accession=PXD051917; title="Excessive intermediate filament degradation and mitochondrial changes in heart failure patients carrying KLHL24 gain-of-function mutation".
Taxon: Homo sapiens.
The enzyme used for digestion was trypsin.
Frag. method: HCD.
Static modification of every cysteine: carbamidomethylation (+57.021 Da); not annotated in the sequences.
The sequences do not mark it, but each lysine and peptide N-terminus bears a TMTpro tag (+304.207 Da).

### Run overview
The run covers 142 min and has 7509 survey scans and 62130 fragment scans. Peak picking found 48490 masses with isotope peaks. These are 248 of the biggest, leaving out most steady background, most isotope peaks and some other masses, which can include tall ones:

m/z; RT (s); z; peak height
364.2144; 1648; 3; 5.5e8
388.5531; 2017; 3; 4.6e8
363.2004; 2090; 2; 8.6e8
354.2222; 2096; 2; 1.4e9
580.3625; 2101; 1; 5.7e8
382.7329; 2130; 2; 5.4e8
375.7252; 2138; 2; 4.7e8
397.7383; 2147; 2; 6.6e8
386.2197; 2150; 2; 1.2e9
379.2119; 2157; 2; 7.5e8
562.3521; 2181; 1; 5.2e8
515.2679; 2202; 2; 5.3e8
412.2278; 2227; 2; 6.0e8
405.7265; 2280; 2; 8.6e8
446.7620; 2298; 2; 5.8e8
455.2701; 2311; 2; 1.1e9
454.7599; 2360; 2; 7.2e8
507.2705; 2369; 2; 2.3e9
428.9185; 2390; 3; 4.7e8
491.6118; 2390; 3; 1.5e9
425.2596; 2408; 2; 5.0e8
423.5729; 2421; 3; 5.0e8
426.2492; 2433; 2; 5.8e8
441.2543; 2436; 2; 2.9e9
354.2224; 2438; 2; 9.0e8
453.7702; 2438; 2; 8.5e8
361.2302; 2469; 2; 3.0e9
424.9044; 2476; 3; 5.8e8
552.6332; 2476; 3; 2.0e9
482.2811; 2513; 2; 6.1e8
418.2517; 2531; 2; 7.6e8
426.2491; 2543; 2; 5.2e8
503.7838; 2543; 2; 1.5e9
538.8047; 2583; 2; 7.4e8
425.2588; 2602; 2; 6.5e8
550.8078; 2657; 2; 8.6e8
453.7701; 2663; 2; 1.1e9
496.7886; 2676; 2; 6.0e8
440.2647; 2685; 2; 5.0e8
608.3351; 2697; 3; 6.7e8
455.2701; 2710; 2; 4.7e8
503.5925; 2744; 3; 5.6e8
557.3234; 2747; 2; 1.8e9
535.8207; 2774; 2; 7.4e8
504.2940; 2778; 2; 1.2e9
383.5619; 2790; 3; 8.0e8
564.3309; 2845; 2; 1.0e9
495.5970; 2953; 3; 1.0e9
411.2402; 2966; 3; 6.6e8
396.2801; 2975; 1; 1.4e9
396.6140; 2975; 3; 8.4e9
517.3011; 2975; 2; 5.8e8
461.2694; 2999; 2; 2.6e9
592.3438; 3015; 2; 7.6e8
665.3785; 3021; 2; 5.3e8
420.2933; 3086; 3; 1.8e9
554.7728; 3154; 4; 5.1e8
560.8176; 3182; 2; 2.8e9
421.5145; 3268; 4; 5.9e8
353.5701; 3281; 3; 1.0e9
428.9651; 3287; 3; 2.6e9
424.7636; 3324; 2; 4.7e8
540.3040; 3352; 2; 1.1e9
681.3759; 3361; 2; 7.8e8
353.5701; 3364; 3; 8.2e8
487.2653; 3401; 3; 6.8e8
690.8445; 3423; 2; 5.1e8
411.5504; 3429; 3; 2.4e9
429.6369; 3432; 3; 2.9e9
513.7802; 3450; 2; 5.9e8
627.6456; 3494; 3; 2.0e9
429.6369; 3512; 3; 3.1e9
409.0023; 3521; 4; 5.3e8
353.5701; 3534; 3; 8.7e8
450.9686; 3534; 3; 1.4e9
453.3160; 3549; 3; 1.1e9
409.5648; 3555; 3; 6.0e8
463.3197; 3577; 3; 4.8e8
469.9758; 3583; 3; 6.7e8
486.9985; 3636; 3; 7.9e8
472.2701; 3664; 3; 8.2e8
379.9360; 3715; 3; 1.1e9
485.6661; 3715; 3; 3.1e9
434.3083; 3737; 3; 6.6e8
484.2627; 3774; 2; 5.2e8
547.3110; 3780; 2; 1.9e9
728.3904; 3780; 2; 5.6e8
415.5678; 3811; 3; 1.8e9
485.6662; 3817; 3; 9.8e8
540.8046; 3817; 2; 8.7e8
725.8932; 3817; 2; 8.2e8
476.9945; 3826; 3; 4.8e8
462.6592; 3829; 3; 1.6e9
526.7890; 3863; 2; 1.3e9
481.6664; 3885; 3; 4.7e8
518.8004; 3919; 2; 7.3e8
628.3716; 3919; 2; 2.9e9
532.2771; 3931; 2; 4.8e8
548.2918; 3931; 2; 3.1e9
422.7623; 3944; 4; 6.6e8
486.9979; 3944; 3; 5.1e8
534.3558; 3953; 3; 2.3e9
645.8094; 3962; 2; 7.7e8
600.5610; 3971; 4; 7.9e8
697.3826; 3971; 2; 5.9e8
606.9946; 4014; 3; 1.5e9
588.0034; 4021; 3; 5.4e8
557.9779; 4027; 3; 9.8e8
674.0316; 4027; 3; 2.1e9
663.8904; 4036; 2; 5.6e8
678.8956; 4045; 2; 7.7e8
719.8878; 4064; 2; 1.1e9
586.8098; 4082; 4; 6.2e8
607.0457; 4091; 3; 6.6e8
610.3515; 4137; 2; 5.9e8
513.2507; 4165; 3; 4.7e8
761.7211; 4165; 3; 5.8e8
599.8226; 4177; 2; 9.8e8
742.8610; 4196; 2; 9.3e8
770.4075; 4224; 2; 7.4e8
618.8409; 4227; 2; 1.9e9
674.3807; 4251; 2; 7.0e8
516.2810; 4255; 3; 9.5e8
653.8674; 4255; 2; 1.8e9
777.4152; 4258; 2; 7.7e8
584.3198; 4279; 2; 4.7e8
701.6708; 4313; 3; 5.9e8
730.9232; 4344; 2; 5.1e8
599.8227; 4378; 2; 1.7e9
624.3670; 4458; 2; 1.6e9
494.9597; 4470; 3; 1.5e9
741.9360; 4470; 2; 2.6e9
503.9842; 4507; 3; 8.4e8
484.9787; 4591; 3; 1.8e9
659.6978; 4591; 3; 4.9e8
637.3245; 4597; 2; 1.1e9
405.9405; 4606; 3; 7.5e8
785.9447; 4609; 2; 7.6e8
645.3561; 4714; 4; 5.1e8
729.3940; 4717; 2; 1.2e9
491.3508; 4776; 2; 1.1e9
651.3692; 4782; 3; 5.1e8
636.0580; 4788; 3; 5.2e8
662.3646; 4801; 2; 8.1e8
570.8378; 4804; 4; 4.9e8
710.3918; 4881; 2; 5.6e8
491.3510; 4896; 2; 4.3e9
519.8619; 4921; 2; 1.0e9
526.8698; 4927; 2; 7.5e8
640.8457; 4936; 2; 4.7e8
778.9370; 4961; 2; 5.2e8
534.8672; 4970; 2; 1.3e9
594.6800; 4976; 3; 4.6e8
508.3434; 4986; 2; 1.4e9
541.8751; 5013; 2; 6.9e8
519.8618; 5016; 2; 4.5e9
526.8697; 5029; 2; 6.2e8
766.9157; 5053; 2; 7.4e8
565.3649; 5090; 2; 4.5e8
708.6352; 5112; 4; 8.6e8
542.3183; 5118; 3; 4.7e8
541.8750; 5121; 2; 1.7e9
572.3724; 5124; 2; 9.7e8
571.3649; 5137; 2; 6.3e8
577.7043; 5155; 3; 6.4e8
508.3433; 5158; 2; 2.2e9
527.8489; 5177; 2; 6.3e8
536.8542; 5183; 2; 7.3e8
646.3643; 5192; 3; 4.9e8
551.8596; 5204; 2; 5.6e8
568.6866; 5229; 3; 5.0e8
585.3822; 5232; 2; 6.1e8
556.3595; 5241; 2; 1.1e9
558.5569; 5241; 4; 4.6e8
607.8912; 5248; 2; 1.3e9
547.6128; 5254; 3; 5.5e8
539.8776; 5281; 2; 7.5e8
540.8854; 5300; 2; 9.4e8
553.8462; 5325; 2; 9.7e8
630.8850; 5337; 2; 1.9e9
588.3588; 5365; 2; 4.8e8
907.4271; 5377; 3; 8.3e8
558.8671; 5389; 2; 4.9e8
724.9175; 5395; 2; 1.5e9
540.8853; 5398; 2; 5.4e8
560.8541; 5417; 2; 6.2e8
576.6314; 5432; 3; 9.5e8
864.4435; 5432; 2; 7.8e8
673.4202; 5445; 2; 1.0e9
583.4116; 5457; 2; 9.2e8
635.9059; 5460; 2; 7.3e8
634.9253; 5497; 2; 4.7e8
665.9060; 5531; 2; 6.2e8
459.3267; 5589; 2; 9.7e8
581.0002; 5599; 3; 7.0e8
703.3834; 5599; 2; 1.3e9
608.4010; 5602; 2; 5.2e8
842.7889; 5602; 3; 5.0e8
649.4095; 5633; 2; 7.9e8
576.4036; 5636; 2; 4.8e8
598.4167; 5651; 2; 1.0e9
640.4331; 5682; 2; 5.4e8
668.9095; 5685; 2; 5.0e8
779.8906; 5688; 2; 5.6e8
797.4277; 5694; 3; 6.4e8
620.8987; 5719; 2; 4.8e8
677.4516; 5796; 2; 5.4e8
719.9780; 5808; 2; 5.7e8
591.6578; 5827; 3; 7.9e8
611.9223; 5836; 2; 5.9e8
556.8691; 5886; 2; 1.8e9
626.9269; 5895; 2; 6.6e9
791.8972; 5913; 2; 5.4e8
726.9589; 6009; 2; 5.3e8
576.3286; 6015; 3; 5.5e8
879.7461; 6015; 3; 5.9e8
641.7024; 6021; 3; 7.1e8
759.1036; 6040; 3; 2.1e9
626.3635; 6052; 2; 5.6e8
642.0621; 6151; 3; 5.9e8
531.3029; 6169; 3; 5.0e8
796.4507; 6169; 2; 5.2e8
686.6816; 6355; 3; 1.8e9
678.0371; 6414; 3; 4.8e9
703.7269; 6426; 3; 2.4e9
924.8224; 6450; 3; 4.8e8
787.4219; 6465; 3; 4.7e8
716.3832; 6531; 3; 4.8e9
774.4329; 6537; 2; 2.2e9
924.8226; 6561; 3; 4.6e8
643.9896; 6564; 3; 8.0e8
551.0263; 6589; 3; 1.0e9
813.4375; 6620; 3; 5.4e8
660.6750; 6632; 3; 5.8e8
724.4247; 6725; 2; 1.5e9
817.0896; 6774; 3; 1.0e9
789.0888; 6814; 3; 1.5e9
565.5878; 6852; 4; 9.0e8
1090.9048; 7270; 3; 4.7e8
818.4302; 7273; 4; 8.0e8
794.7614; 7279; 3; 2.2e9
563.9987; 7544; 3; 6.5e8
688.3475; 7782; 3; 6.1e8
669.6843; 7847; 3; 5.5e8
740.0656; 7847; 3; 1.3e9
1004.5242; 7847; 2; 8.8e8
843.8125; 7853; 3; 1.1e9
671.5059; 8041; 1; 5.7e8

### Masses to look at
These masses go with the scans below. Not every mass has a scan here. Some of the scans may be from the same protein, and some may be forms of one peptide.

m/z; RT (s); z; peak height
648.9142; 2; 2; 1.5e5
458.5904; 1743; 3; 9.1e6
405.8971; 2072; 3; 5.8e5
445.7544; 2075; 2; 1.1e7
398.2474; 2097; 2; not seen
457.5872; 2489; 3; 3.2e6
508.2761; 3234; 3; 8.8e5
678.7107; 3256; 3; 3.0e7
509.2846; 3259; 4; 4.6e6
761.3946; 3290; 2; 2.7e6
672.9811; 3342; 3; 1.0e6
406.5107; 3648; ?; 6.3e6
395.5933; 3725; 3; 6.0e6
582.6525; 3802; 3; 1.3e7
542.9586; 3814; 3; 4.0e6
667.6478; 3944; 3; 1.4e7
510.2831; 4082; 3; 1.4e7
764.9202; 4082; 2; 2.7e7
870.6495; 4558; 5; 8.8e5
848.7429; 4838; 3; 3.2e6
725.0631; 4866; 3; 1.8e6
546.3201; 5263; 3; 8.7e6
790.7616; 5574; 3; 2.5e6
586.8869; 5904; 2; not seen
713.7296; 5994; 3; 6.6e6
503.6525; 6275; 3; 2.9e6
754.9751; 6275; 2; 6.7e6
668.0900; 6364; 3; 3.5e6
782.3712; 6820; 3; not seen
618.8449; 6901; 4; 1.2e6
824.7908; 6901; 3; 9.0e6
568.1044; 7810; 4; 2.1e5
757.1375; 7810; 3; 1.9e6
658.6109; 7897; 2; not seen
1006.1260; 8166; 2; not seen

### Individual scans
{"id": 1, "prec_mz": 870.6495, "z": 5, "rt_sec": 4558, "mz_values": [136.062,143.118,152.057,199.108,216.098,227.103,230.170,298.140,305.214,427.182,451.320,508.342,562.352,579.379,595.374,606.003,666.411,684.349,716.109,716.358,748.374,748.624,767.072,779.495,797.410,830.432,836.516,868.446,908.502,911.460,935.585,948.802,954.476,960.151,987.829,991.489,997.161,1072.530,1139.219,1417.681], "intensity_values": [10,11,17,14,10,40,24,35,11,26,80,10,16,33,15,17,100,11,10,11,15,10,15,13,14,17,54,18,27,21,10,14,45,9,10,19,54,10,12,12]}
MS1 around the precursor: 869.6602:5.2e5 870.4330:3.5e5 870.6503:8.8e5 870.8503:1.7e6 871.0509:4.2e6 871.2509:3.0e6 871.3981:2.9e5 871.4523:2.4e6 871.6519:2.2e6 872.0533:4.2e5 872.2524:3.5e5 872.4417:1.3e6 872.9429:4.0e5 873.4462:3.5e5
Identified fragments: none made
Best match: no reliable match

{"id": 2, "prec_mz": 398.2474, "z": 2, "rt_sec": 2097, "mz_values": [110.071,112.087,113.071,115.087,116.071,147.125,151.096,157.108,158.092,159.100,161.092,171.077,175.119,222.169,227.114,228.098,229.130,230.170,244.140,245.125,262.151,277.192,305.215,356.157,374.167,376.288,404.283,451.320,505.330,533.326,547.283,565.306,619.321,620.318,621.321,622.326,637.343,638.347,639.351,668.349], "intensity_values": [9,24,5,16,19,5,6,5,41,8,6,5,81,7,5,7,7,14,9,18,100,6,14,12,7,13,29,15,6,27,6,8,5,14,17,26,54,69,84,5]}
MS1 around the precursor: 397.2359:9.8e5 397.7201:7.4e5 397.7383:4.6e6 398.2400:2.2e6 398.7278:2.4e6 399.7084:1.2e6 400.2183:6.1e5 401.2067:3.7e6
Identified fragments: none made
Best match: none found

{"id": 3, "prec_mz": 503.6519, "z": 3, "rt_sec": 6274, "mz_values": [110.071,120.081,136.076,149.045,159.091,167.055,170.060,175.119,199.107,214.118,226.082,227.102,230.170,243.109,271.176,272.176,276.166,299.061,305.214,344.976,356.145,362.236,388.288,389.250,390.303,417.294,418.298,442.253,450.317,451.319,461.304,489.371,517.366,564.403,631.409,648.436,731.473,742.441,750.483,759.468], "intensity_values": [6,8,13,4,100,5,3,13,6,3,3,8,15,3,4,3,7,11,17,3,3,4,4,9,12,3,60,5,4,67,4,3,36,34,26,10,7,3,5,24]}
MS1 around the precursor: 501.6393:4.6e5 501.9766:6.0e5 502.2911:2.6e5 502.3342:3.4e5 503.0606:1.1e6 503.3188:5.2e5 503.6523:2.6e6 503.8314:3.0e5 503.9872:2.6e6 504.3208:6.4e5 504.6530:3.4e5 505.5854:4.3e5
Identified fragments: y1 = 451.319; y2 = 564.403; y3 = 750.483; b1 = 418.298; b2 = 517.366; b3 = 631.409; b4 = 759.468; b4-NH3 = 742.441; a1 = 390.303; a2 = 489.371; a4 = 731.473; int. VN = 214.118; int. NQ = 243.109; immonium W = 159.091; tag ion = 305.214
Best match: LVNQWIK
ID confidence: 99%
Protein: DNA mismatch repair protein Msh2 (MSH2, P43246)

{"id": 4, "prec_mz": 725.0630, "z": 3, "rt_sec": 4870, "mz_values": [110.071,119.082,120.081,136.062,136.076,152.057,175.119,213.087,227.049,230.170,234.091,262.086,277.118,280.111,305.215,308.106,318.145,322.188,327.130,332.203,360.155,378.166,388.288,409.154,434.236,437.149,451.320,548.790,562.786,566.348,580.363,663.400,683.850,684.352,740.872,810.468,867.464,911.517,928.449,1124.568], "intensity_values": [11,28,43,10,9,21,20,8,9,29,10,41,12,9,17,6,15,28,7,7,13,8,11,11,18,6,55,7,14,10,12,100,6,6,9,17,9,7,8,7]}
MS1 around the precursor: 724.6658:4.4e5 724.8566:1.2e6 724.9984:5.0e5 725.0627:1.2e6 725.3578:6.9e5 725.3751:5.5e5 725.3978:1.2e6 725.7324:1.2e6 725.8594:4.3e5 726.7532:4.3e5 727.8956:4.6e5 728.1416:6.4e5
Identified fragments: y1 = 451.320; y2 = 580.363; b4 = 867.464; b4++ = 434.236; b6 = 1124.568; b6++ = 562.786; b8++ = 683.850; b9++ = 740.872; immonium Y = 136.076; tag ion = 305.215; b8++ M+1 = 684.352
Best match: RQYDQEIENLEK
ID confidence: 99%
Protein: STE20-like serine/threonine-protein kinase (SLK, Q9H2G2)

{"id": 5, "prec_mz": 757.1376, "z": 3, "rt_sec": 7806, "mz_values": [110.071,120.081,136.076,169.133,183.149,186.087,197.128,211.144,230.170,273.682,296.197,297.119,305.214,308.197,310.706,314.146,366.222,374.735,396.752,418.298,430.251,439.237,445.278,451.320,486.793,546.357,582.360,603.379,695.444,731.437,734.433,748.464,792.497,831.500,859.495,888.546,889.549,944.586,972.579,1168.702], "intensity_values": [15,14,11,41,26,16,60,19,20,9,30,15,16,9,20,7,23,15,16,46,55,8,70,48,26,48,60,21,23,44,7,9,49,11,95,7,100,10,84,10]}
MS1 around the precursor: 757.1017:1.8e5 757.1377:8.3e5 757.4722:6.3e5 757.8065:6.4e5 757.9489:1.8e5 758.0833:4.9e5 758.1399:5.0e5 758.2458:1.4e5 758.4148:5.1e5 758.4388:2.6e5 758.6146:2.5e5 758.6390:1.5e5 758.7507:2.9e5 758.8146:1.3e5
Identified fragments: y1 = 451.320; y2 = 582.360; y3 = 695.444; y4 = 792.497; y4++ = 396.752; y5 = 889.549; y5++ = 445.278; b1 = 418.298; b2 = 546.357; b3 = 603.379; b4 = 731.437; b5 = 859.495; b6 = 972.579; b8 = 1168.702; a5 = 831.500; a6 = 944.586; int. PV-CO = 169.133; int. LP-CO = 183.149; int. QG = 186.087; int. PV = 197.128; int. LP = 211.144; int. PVV = 296.197; int. LPP = 308.197; int. QGQ = 314.146; int. PPIM = 439.237; tag ion = 305.214
Best match: LQGQQLPVVLPPIMK
ID confidence: 99%
Protein: Intersectin-2 (ITSN2, Q9NZM3)

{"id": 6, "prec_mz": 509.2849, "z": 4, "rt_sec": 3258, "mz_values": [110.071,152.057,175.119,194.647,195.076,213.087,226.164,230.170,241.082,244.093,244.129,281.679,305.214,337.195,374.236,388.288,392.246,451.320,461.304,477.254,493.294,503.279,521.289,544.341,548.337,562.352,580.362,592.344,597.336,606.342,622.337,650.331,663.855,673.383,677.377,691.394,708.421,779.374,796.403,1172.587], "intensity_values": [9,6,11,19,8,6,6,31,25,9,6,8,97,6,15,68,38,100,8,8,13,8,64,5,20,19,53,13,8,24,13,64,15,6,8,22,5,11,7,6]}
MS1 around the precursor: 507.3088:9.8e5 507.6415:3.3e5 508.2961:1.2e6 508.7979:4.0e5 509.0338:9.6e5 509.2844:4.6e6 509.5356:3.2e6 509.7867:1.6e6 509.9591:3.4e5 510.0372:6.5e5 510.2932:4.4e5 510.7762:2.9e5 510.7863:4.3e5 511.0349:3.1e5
Identified fragments: y1 = 451.320; y1++ = 226.164; y2 = 580.362; y3 = 708.421; b1 = 392.246; b2 = 521.289; b3 = 650.331; b4 = 779.374; b5++ = 606.342; b6++ = 663.855; y2-H2O = 562.352; y2-H2O++ = 281.679; y3-NH3 = 691.394; b2-H2O = 503.279; b5-H2O++ = 597.336; a2 = 493.294; a3 = 622.337; int. DQ = 244.093; int. KD = 548.337; int. EKD = 677.377; tag ion = 305.214
Best match: SEEEKDQEK
ID confidence: 99%
Protein: STE20-like serine/threonine-protein kinase (SLK, Q9H2G2)

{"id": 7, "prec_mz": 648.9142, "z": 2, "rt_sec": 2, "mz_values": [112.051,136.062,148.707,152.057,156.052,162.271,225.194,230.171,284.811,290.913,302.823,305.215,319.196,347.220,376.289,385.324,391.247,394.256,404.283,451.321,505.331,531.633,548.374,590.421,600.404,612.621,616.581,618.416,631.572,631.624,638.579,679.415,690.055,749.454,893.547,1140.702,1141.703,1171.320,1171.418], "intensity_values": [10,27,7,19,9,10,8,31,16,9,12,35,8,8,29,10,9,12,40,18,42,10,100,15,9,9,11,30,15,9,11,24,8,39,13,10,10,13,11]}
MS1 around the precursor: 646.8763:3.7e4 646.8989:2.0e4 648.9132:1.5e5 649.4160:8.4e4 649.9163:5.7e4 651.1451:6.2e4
Identified fragments: none made
Best match: no reliable match

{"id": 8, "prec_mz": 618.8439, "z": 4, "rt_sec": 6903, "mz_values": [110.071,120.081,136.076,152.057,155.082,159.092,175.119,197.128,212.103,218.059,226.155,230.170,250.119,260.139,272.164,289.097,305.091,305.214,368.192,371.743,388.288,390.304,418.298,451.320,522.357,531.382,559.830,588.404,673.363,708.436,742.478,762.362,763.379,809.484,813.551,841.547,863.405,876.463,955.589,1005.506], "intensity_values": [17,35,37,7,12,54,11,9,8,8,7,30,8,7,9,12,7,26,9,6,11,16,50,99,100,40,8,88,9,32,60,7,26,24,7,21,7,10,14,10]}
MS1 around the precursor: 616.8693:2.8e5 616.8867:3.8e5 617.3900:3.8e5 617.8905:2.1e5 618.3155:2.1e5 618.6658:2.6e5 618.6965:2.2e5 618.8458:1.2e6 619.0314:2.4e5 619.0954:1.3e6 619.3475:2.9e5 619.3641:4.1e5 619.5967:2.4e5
Identified fragments: y1 = 451.320; y2 = 522.357; y3 = 708.436; y4 = 809.484; b1 = 418.298; b2 = 531.382; b3 = 588.404; b5 = 742.478; b6 = 841.547; b7 = 955.589; a1 = 390.304; a6 = 813.551; int. GP = 155.082; int. GPG = 212.103; int. GC = 218.059; int. CQ = 289.097; int. SGC = 305.091; int. PGVN = 368.192; immonium Y = 136.076; immonium W = 159.092; tag ion = 305.214
Best match: LLGPGVNYSGCQITWAK
ID confidence: 99%
Protein: Signal transducer and activator of transcription 3 (STAT3, P40763)

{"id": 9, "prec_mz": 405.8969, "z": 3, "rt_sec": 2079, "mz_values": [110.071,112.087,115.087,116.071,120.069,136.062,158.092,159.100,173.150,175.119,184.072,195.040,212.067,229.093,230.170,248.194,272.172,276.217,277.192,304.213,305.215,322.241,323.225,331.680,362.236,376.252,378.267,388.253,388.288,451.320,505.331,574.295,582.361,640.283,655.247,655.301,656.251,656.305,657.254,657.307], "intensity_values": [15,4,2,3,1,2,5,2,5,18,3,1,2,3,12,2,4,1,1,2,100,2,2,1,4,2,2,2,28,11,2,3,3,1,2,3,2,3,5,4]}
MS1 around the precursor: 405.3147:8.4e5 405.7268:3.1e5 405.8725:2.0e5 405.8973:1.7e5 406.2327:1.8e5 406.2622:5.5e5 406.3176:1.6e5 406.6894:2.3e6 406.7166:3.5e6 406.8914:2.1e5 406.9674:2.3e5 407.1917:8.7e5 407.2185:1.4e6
Identified fragments: y1 = 175.119; y5 = 574.295; b2 = 505.331; y1-NH3 = 158.092; a1 = 378.267; immonium H = 110.071; immonium R-NH3 = 112.087; tag ion = 305.215
Best match: TVHAQAER
ID confidence: 90%
Protein: Vimentin-type intermediate filament-associated coiled-coil protein (VMAC, Q2NL98)

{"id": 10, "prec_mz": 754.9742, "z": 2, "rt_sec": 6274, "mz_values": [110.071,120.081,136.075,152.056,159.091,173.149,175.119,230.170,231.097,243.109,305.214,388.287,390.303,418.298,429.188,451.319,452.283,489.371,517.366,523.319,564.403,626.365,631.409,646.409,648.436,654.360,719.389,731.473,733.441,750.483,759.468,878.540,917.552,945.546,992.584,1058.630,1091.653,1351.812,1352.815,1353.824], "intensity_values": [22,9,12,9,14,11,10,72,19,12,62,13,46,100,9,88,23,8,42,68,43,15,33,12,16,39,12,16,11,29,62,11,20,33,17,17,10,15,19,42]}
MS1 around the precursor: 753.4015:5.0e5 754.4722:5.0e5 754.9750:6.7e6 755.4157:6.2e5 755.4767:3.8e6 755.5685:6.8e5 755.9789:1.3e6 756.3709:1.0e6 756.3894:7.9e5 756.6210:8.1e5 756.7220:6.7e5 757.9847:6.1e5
Same neutral mass as scan 3, in a different charge state and at about the same time. The peaks in common include that scan's b1, b2, b3, b4, y1, y2 and y3.
Identified fragments: y1 = 451.319; y2 = 564.403; y3 = 750.483; y4 = 878.540; y5 = 992.584; y6 = 1091.653; b1 = 418.298; b2 = 517.366; b3 = 631.409; b4 = 759.468; b5 = 945.546; b6 = 1058.630; a1 = 390.303; a2 = 489.371; a4 = 731.473; a5 = 917.552; int. NQ = 243.109; int. NQW = 429.188; immonium W = 159.091; tag ion = 305.214
Best match: LVNQWIK
ID confidence: 99%
Protein: DNA mismatch repair protein Msh2 (MSH2, P43246)

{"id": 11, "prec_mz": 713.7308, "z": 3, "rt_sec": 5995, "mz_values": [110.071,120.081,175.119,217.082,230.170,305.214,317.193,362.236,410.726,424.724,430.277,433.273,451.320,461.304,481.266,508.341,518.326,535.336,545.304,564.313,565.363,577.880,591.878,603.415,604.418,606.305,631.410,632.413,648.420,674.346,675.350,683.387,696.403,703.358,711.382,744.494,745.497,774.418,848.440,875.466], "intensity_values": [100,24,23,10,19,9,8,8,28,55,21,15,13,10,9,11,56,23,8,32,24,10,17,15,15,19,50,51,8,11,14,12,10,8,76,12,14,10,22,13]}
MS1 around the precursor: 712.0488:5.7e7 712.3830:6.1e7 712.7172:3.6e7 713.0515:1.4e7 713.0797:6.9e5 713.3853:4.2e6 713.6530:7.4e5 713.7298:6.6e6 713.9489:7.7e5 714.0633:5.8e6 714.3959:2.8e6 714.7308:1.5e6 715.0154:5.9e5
Identified fragments: y1 = 451.320; y2 = 508.341; y3 = 565.363; y4 = 696.403; b1 = 433.273; b2 = 564.313; b3 = 711.382; b4 = 848.440; b4++ = 424.724; b5++ = 481.266; a3 = 683.387; immonium H = 110.071; immonium F = 120.081; tag ion = 305.214
Best match: QMFHIITGPNMGGK
ID confidence: 99%
Protein: DNA mismatch repair protein Msh2 (MSH2, P43246)

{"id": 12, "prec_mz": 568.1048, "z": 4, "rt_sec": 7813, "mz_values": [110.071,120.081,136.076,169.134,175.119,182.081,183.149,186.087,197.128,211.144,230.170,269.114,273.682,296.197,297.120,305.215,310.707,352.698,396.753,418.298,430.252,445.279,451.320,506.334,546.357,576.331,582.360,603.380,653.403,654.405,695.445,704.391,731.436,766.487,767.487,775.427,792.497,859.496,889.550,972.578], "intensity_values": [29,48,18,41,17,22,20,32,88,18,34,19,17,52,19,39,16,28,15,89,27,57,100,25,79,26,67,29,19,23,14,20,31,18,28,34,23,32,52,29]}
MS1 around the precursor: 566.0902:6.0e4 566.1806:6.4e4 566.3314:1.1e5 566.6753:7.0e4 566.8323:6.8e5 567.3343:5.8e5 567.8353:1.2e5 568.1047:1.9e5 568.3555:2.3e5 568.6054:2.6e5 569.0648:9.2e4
Same neutral mass as scan 5, in a different charge state and at about the same time. Shared peaks include scan 5's b6, y1, y2, y3, y4, y4++, y5 and y5++.
Identified fragments: y1 = 451.320; y2 = 582.360; y3 = 695.445; y4 = 792.497; y4++ = 396.753; y5 = 889.550; y5++ = 445.279; b1 = 418.298; b2 = 546.357; b3 = 603.380; b4 = 731.436; b5 = 859.496; b6 = 972.578; int. PV-CO = 169.134; int. LP-CO = 183.149; int. QG = 186.087; int. PV = 197.128; int. LP = 211.144; int. PVV = 296.197; int. PVVLP = 506.334; tag ion = 305.215
Best match: LQGQQLPVVLPPIMK
ID confidence: 99%
Protein: Intersectin-2 (ITSN2, Q9NZM3)

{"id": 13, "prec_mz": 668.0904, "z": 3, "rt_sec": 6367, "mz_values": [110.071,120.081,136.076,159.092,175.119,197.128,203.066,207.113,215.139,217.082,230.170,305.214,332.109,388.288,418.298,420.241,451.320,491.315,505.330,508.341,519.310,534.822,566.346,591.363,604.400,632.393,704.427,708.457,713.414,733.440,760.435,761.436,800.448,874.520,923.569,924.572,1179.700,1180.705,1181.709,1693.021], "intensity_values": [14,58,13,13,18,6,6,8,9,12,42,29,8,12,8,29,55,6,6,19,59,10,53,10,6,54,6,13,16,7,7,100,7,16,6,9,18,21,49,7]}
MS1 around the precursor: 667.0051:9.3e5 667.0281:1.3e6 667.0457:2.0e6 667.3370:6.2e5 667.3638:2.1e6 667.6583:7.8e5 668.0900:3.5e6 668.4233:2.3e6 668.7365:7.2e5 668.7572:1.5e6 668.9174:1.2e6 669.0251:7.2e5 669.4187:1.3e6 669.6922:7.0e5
Identified fragments: y1 = 451.320; y2 = 508.341; y4 = 708.457; b4++ = 534.822; b5++ = 591.363; y2-NH3 = 491.315; y3-NH3 = 604.400; tag ion = 305.214
Best match: MKEALLSIGK
ID confidence: 99%
Protein: Protein FAM136A (FAM136A, Q96C01)

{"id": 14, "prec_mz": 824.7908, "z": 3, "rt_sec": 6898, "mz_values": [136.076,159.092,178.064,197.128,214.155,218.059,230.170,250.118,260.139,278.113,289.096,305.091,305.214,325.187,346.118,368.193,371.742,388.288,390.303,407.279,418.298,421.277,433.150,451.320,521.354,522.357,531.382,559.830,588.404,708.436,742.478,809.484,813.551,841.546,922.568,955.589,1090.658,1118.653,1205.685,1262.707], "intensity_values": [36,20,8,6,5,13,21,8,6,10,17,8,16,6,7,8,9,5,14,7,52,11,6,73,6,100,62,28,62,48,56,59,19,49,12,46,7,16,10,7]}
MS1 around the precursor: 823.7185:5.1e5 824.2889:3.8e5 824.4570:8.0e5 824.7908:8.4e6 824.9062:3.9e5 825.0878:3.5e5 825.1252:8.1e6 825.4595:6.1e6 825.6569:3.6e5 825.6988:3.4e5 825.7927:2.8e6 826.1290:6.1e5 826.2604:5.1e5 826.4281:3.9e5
The same neutral mass as scan 8, at another charge and at about the same time. Recurring here: that scan's b3, b5, b6, b7, y1, y2, y3 and y4.
Identified fragments: y1 = 451.320; y2 = 522.357; y3 = 708.436; y4 = 809.484; y5 = 922.568; b1 = 418.298; b2 = 531.382; b3 = 588.404; b5 = 742.478; b6 = 841.546; b7 = 955.589; b8 = 1118.653; b9 = 1205.685; b10 = 1262.707; a1 = 390.303; a6 = 813.551; a8 = 1090.658; int. GC = 218.059; int. NY-CO = 250.118; int. NY = 278.113; int. CQ = 289.096; int. SGC = 305.091; int. LGPG = 325.187; int. GCQ = 346.118; int. PGVN = 368.193; int. SGCQ = 433.150; immonium Y = 136.076; immonium W = 159.092; tag ion = 305.214
Best match: LLGPGVNYSGCQITWAK
ID confidence: 99%
Protein: Signal transducer and activator of transcription 3 (STAT3, P40763)

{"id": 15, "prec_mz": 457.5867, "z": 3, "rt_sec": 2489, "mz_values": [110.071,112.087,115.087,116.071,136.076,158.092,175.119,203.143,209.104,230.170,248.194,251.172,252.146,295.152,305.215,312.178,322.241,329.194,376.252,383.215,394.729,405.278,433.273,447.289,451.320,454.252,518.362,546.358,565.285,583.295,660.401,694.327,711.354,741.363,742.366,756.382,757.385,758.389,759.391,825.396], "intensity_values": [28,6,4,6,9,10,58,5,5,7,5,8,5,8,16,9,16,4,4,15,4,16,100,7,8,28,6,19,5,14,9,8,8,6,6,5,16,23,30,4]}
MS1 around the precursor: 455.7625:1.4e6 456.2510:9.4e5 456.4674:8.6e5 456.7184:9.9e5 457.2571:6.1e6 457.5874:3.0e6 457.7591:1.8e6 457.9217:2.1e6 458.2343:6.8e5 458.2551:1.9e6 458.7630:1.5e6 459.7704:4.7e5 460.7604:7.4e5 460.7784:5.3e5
Identified fragments: y1 = 175.119; y2 = 312.178; y3 = 383.215; y4 = 454.252; y5 = 583.295; y6 = 711.354; y7 = 825.396; b1 = 433.273; b2 = 546.358; b3 = 660.401; y1-NH3 = 158.092; y2-NH3 = 295.152; y5-H2O = 565.285; y6-NH3 = 694.327; a1 = 405.278; a2 = 518.362; int. AH = 209.104; immonium H = 110.071; immonium R-NH3 = 112.087; tag ion = 305.215
Best match: QINQEAAHR
ID confidence: 99%
Protein: E3 ubiquitin-protein ligase NEDD4-like (NEDD4L, Q96PU5)

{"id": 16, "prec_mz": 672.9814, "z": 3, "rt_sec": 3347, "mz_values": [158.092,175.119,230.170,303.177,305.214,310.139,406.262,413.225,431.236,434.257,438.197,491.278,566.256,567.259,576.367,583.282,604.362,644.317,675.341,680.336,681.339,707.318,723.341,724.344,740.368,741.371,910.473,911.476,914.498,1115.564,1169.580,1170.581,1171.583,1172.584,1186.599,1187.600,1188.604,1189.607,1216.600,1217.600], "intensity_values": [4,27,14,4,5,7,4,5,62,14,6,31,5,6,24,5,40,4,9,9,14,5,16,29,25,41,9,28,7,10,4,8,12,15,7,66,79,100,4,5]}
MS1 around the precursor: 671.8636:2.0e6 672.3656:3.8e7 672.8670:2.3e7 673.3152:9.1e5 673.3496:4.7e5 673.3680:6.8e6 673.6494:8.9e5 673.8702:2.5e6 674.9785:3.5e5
Identified fragments: y1 = 175.119; y6 = 675.341; y1-NH3 = 158.092; tag ion = 305.214
Best match: M(ox)TGESECLNPSTQSR
ID confidence: 60%
Close rivals: none of these (prob. 40%)
Protein: STE20-like serine/threonine-protein kinase (SLK, Q9H2G2), if the peptide is right
Probable co-eluting peptide: EGIPPDQQR, 2+, precursor 672.37. Ions: y2 = 303.177; y3 = 431.236; b2 = 491.278; b3 = 604.362; y6 = 740.368; y8 = 910.473

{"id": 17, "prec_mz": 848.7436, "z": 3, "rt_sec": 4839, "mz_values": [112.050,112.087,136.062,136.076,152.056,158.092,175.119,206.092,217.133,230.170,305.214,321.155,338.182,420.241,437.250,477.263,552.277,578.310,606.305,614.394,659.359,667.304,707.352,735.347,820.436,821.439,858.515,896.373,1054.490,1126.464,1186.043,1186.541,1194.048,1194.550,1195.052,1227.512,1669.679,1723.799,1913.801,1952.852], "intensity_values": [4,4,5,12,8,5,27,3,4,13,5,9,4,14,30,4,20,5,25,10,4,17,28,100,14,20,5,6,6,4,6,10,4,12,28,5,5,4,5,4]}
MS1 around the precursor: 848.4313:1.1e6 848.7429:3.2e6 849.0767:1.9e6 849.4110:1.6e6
Identified fragments: y1 = 175.119; y2 = 338.182; y3 = 437.250; y4 = 552.277; y5 = 667.304; y7 = 896.373; y9 = 1126.464; y10 = 1227.512; y14 = 1669.679; y16 = 1913.801; b9++ = 659.359; b16++ = 1054.490; y1-NH3 = 158.092; y2-NH3 = 321.155; b3-NH3 = 614.394; b5-NH3 = 858.515; immonium R-NH3 = 112.087; immonium Y = 136.076; tag ion = 305.214
Best match: GIRPFPSEETTENDDDVYR
ID confidence: 99%
Protein: Guanine nucleotide exchange factor VAV2 (VAV2, P52735)

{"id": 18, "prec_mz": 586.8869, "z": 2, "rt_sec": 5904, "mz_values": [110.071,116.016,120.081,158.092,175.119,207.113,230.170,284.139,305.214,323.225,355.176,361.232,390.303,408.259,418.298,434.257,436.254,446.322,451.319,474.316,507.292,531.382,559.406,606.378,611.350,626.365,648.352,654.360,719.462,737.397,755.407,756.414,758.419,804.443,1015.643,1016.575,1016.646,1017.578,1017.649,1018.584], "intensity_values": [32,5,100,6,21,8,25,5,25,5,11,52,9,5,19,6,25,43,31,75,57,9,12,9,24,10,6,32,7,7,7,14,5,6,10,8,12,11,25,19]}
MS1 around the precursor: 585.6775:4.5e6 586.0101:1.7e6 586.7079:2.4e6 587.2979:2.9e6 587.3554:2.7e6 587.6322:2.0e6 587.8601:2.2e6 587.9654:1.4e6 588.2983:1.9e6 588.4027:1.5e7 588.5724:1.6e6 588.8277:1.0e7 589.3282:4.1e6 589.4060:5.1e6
Identified fragments: none made
Best match: none found

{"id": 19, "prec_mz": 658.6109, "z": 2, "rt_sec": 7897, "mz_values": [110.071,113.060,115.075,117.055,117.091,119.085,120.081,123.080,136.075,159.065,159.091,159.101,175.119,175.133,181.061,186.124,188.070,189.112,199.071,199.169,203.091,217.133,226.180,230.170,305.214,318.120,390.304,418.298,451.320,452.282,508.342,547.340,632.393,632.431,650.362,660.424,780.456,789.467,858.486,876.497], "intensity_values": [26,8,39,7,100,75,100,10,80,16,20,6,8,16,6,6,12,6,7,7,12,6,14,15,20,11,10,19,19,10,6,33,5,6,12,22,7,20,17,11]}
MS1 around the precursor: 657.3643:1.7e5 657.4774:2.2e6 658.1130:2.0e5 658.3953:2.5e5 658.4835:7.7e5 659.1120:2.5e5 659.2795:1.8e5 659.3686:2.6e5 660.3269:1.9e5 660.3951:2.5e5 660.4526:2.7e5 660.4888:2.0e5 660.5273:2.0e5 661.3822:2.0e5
Identified fragments: none made
Best match: no peptide assigned

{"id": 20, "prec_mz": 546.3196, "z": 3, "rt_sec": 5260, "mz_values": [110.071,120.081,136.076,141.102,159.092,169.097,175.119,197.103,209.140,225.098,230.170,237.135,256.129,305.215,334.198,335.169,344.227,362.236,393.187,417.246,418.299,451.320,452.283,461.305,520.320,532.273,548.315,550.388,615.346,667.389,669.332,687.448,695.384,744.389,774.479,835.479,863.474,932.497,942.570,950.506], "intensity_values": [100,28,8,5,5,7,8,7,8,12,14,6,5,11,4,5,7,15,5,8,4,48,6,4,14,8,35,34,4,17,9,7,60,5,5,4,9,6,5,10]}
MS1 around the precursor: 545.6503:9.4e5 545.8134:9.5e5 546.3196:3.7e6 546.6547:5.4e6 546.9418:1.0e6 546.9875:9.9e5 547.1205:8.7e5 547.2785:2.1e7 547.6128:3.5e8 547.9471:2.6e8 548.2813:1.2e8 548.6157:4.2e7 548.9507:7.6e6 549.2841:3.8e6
Identified fragments: y1 = 451.320; y2 = 550.388; y3 = 687.448; y3++ = 344.227; y4 = 774.479; y6 = 942.570; b1 = 362.236; b2 = 548.315; b3 = 695.384; b5 = 863.474; b6 = 950.506; b6-H2O = 932.497; a2 = 520.320; a3 = 667.389; a5 = 835.479; int. PA-CO = 141.102; int. PA = 169.097; int. SH-CO = 197.103; int. HV-CO = 209.140; int. SH = 225.098; int. HV = 237.135; int. PAS = 256.129; int. PASH = 393.187; immonium H = 110.071; immonium F = 120.081; immonium W = 159.092; tag ion = 305.215
Best match: GWFPASHVK
ID confidence: 99%
Protein: Intersectin-2 (ITSN2, Q9NZM3)

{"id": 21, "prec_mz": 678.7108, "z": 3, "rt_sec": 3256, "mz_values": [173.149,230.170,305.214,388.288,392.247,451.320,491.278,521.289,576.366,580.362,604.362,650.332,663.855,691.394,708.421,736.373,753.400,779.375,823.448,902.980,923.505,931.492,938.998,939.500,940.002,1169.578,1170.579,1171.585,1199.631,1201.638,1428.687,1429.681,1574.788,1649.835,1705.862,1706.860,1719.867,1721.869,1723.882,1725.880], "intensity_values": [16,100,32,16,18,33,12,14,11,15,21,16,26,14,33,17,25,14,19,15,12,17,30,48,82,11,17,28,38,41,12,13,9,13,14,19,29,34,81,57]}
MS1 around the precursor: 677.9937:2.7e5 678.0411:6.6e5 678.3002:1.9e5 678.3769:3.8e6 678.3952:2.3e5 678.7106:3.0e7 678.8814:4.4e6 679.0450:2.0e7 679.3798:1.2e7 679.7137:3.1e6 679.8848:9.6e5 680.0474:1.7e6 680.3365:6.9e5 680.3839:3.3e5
Same neutral mass as scan 6, at another charge and at about the same time. The peaks in common include that scan's b1, b2, b3, b4, b6++, y1, y2 and y3.
Identified fragments: y1 = 451.320; y2 = 580.362; y3 = 708.421; y4 = 823.448; b1 = 392.247; b2 = 521.289; b3 = 650.332; b4 = 779.375; b6++ = 663.855; y3-NH3 = 691.394; tag ion = 305.214
Best match: SEEEKDQEK
ID confidence: 99%
Protein: STE20-like serine/threonine-protein kinase (SLK, Q9H2G2)

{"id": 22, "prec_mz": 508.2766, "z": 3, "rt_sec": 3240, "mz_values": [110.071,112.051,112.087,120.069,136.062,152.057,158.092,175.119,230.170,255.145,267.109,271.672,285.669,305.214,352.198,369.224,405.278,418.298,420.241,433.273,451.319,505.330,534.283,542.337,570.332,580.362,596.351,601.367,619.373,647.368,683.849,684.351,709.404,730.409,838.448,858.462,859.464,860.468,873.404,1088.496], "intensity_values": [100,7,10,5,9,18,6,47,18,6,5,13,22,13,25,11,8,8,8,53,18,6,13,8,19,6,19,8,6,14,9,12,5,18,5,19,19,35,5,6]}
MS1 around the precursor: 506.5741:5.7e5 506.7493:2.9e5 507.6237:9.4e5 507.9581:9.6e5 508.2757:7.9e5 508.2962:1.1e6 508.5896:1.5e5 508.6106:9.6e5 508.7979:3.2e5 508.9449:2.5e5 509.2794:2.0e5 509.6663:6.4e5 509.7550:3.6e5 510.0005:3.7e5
Identified fragments: y1 = 175.119; b1 = 418.298; b2 = 505.330; y1-NH3 = 158.092; y7-NH3 = 873.404; y9-NH3 = 1088.496; immonium R-NH3 = 112.087; tag ion = 305.214
Best match: LSQAEEETRR
ID confidence: 90%
Protein: Protein HEXIM2 (HEXIM2, Q96MH2)

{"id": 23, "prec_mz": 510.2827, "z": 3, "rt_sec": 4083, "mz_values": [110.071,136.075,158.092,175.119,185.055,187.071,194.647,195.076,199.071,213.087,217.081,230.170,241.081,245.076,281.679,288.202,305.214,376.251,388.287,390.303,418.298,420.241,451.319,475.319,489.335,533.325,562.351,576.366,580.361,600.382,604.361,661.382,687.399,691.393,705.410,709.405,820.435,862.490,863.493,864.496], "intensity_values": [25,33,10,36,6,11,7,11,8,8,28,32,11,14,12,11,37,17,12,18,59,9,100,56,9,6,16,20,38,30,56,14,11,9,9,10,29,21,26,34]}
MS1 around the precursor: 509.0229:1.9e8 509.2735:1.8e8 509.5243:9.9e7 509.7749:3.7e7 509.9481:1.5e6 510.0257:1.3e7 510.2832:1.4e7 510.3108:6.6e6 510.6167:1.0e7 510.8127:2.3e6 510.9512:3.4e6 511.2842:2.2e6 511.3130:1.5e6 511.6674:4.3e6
Identified fragments: y1 = 451.319; y2 = 580.361; y3 = 709.405; b1 = 418.298; b2 = 475.319; b3 = 604.361; b4 = 705.410; b5 = 820.435; y2-H2O = 562.351; y2-H2O++ = 281.679; y3-H2O = 691.393; b4-H2O = 687.399; a1 = 390.303; a3 = 576.366; int. GE = 187.071; int. TD-H2O = 199.071; int. TD = 217.081; int. DE = 245.076; tag ion = 305.214
Best match: LGETDEEK
ID confidence: 99%
Protein: Small ribosomal subunit protein mS23 (MRPS23, Q9Y3D9)

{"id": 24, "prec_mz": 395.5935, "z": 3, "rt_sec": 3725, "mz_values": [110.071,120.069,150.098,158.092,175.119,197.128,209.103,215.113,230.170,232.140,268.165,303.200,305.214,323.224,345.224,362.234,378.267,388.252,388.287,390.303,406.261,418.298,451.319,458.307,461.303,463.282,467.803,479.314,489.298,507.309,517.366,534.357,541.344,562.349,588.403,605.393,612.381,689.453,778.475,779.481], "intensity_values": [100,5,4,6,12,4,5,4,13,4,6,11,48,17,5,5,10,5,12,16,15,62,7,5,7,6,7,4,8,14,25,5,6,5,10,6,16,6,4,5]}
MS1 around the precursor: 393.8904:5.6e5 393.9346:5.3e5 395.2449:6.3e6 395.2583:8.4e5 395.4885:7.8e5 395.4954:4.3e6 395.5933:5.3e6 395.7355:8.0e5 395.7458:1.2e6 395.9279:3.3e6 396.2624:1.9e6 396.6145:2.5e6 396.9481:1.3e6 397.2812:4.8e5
Identified fragments: none made
Best match: unassigned

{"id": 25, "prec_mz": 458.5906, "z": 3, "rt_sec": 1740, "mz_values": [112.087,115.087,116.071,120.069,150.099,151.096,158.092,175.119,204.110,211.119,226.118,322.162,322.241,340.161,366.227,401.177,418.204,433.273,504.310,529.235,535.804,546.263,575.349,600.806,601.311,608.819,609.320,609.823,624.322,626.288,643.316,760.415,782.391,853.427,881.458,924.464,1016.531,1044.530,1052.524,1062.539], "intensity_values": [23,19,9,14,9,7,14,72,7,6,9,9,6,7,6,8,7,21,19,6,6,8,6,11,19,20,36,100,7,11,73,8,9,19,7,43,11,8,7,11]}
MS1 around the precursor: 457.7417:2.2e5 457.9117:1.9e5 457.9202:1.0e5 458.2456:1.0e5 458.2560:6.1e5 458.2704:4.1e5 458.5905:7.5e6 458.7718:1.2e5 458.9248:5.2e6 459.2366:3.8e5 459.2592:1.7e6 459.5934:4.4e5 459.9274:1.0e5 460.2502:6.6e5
Identified fragments: y1 = 175.119; y3 = 418.204; y4 = 546.263; y5 = 643.316; y5++ = 322.162; b1 = 433.273; b2 = 504.310; b3 = 575.349; b4++ = 366.227; b7++ = 535.804; y1-NH3 = 158.092; y3-NH3 = 401.177; y4-NH3 = 529.235; y5-NH3 = 626.288; y6-NH3 = 782.391; y7-NH3 = 853.427; y8-NH3 = 924.464; int. PQ = 226.118; int. PQN = 340.161; immonium R-NH3 = 112.087
Best match: QAARPQNER
ID confidence: 99%
Protein: Phosphofurin acidic cluster sorting protein 2 (PACS2, Q86VP3)

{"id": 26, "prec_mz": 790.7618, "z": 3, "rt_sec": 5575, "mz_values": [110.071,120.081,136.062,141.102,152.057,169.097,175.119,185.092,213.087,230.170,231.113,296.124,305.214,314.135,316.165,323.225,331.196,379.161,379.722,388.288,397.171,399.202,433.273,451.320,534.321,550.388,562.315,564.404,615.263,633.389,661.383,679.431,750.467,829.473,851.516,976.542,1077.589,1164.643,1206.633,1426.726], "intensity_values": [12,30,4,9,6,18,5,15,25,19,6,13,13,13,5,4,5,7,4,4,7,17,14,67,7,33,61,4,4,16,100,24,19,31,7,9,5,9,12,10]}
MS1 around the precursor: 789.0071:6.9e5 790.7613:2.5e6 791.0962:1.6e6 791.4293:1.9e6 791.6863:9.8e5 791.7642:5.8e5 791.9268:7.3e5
Identified fragments: y1 = 451.320; y2 = 550.388; y3 = 679.431; y4 = 750.467; y5 = 851.516; y8 = 1164.643; b1 = 433.273; b2 = 562.315; b3 = 661.383; b5 = 829.473; b6 = 976.542; b7 = 1077.589; b8 = 1206.633; a2 = 534.321; a3 = 633.389; int. PA-CO = 141.102; int. PA = 169.097; int. PD-CO = 185.092; int. PD = 213.087; int. PDT-H2O = 296.124; int. PDT = 314.135; int. PAF = 316.165; int. PDTTAE = 615.263; immonium F = 120.081; tag ion = 305.214
Best match: QEVPAFTEPDTTAEVK
ID confidence: 99%
Protein: Activating signal cointegrator 1 (TRIP4, Q15650)

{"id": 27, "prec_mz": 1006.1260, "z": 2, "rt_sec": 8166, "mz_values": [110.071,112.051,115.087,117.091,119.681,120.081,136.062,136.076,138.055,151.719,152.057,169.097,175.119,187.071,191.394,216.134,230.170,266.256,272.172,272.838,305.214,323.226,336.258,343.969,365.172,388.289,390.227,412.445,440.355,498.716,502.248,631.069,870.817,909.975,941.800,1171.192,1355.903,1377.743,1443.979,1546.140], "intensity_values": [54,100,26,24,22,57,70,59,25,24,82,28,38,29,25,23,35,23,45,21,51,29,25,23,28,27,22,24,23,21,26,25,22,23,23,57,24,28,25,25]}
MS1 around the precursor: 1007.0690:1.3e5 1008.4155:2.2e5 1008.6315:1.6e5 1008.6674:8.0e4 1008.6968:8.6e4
Identified fragments: none made
Best match: none found

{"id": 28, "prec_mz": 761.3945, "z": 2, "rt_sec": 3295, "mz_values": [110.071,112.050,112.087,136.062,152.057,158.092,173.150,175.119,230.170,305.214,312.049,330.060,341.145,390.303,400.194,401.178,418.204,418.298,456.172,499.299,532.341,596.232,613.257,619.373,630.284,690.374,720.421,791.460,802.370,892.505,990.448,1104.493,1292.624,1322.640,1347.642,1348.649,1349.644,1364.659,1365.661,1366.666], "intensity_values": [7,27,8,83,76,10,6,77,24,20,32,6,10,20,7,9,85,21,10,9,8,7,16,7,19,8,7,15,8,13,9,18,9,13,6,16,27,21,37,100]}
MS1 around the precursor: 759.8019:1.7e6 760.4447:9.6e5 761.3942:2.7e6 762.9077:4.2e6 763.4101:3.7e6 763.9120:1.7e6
Identified fragments: y1 = 175.119; y3 = 418.204; y5 = 630.284; y7 = 802.370; y9 = 990.448; y10 = 1104.493; b1 = 418.298; b2 = 532.341; b3 = 619.373; b4 = 720.421; b5 = 791.460; b6 = 892.505; y1-NH3 = 158.092; y3-H2O = 400.194; y3-NH3 = 401.178; y5-NH3 = 613.257; a1 = 390.303; int. PDQ = 341.145; int. PDQD = 456.172; immonium R-NH3 = 112.087; tag ion = 305.214
Best match: INSTATPDQDR
ID confidence: 99%
Protein: STE20-like serine/threonine-protein kinase (SLK, Q9H2G2)

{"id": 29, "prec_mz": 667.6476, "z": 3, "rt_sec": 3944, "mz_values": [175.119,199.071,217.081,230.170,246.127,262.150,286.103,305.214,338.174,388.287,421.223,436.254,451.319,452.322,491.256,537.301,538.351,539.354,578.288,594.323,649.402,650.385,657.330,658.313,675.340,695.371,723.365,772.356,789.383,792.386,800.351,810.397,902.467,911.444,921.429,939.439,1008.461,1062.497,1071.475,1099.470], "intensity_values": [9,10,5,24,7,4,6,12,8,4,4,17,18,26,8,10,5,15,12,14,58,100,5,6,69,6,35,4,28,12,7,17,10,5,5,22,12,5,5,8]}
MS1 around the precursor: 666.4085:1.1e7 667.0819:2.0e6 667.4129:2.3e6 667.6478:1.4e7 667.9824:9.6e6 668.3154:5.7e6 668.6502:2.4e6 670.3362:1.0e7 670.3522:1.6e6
Identified fragments: y1 = 175.119; y2 = 262.150; y4 = 491.256; y5 = 578.288; y6 = 675.340; y6++ = 338.174; y7 = 789.383; y8 = 902.467; y9 = 1062.497; b1 = 436.254; b2 = 537.301; b3 = 594.323; b4 = 723.365; b5 = 810.397; b6 = 939.439; b7 = 1099.470; y6-H2O = 657.330; y6-NH3 = 658.313; y7-NH3 = 772.356; b5-H2O = 792.386; b6-H2O = 921.429; a4 = 695.371; a6 = 911.444; a7 = 1071.475; int. ES-H2O = 199.071; int. ES = 217.081; tag ion = 305.214
Best match: MTGESECLNPSTQSR
ID confidence: 99%
Protein: STE20-like serine/threonine-protein kinase (SLK, Q9H2G2)

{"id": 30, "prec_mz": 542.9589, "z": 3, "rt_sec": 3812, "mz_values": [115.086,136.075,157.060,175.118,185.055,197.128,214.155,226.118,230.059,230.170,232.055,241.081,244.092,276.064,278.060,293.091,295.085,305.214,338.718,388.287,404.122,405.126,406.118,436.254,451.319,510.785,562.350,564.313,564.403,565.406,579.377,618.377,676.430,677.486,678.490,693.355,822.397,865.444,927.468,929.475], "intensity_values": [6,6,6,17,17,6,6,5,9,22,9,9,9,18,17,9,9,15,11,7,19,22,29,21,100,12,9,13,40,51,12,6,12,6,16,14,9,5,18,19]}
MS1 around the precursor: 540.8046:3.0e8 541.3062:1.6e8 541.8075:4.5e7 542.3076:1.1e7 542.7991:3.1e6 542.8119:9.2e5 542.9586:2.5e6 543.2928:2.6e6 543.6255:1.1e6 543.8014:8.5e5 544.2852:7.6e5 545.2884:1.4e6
Identified fragments: y1 = 451.319; y2 = 579.377; y3 = 676.430; y3++ = 338.718; b1 = 436.254; b2 = 564.313; b3 = 693.355; b4 = 822.397; y2-NH3 = 562.350; tag ion = 305.214
Best match: MQEEEPQK
ID confidence: 99%
Protein: Intersectin-2 (ITSN2, Q9NZM3)

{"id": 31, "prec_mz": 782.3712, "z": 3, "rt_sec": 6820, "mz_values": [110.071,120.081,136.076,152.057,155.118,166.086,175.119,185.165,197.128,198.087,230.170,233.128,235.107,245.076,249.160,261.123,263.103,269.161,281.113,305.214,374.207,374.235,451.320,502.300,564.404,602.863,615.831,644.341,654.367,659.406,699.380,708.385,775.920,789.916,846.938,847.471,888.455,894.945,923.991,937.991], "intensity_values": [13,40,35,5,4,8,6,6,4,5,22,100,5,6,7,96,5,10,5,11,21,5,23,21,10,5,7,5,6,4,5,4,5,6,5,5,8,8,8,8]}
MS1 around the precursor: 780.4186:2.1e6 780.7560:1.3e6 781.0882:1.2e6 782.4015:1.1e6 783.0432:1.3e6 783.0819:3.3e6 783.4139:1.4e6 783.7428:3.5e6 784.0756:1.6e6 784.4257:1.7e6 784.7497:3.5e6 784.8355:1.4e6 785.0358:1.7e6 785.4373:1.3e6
Identified fragments: y1 = 166.086; y2 = 281.113; b9++ = 615.831; b10++ = 644.341; b15++ = 894.945; y2-H2O = 263.103; immonium F = 120.081; tag ion = 305.214
Best match: RVWGSPGGEGTGDLDEFDF
ID confidence: 90%
Protein: Protein OS-9 (OS9, Q13438)

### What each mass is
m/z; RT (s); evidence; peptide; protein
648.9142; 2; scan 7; no label; -
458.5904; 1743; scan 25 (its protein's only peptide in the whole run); QAARPQNER; PACS2 (rests on one peptide)
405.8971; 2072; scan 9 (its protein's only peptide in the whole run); TVHAQAER; VMAC (rests on one peptide)
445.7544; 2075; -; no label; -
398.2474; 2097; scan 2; no label; -
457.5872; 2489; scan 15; QINQEAAHR; NEDD4L
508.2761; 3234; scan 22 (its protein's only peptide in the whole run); LSQAEEETRR; HEXIM2 (rests on one peptide)
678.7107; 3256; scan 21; SEEEKDQEK; SLK
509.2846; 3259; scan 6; SEEEKDQEK; SLK
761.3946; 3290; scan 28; INSTATPDQDR; SLK
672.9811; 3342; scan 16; M(ox)TGESECLNPSTQSR (uncertain); SLK, if the peptide is right
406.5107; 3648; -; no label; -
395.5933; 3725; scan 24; no label; -
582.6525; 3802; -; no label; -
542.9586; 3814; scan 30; MQEEEPQK; ITSN2
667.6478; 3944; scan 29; MTGESECLNPSTQSR; SLK
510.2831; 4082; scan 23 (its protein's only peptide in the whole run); LGETDEEK; MRPS23 (rests on one peptide)
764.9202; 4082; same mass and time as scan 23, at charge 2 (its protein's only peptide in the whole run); LGETDEEK; MRPS23 (rests on one peptide)
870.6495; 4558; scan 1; no label; -
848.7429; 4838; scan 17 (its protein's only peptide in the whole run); GIRPFPSEETTENDDDVYR; VAV2 (rests on one peptide)
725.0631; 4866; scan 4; RQYDQEIENLEK; SLK
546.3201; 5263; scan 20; GWFPASHVK; ITSN2
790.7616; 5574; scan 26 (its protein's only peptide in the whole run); QEVPAFTEPDTTAEVK; TRIP4 (rests on one peptide)
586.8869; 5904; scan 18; no label; -
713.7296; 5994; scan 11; QMFHIITGPNMGGK; MSH2
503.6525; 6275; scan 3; LVNQWIK; MSH2
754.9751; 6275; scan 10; LVNQWIK; MSH2
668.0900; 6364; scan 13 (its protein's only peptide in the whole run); MKEALLSIGK; FAM136A (rests on one peptide)
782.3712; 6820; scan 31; RVWGSPGGEGTGDLDEFDF; OS9
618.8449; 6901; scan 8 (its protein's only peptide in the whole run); LLGPGVNYSGCQITWAK; STAT3 (rests on one peptide)
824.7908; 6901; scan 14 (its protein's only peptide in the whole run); LLGPGVNYSGCQITWAK; STAT3 (rests on one peptide)
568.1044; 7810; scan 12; LQGQQLPVVLPPIMK; ITSN2
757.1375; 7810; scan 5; LQGQQLPVVLPPIMK; ITSN2
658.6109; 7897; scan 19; no label; -
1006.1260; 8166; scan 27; no label; -

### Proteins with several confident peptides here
- Scans 3, 10 and 11: 2 peptides of DNA mismatch repair protein Msh2 (MSH2, P43246). These scans cover residues 341-347 and 662-675 of its 934 residues.
- Scans 4, 6, 21, 28 and 29: 4 peptides of STE20-like serine/threonine-protein kinase (SLK, Q9H2G2). These scans cover residues 469-477, 872-883, 1092-1102 and 1206-1220 of its 1235 residues. Scan 16 may belong here too.
- Scans 5, 12, 20 and 30: 3 peptides of Intersectin-2 (ITSN2, Q9NZM3). These scans cover residues 90-104, 350-357 and 1105-1113 of its 1697 residues.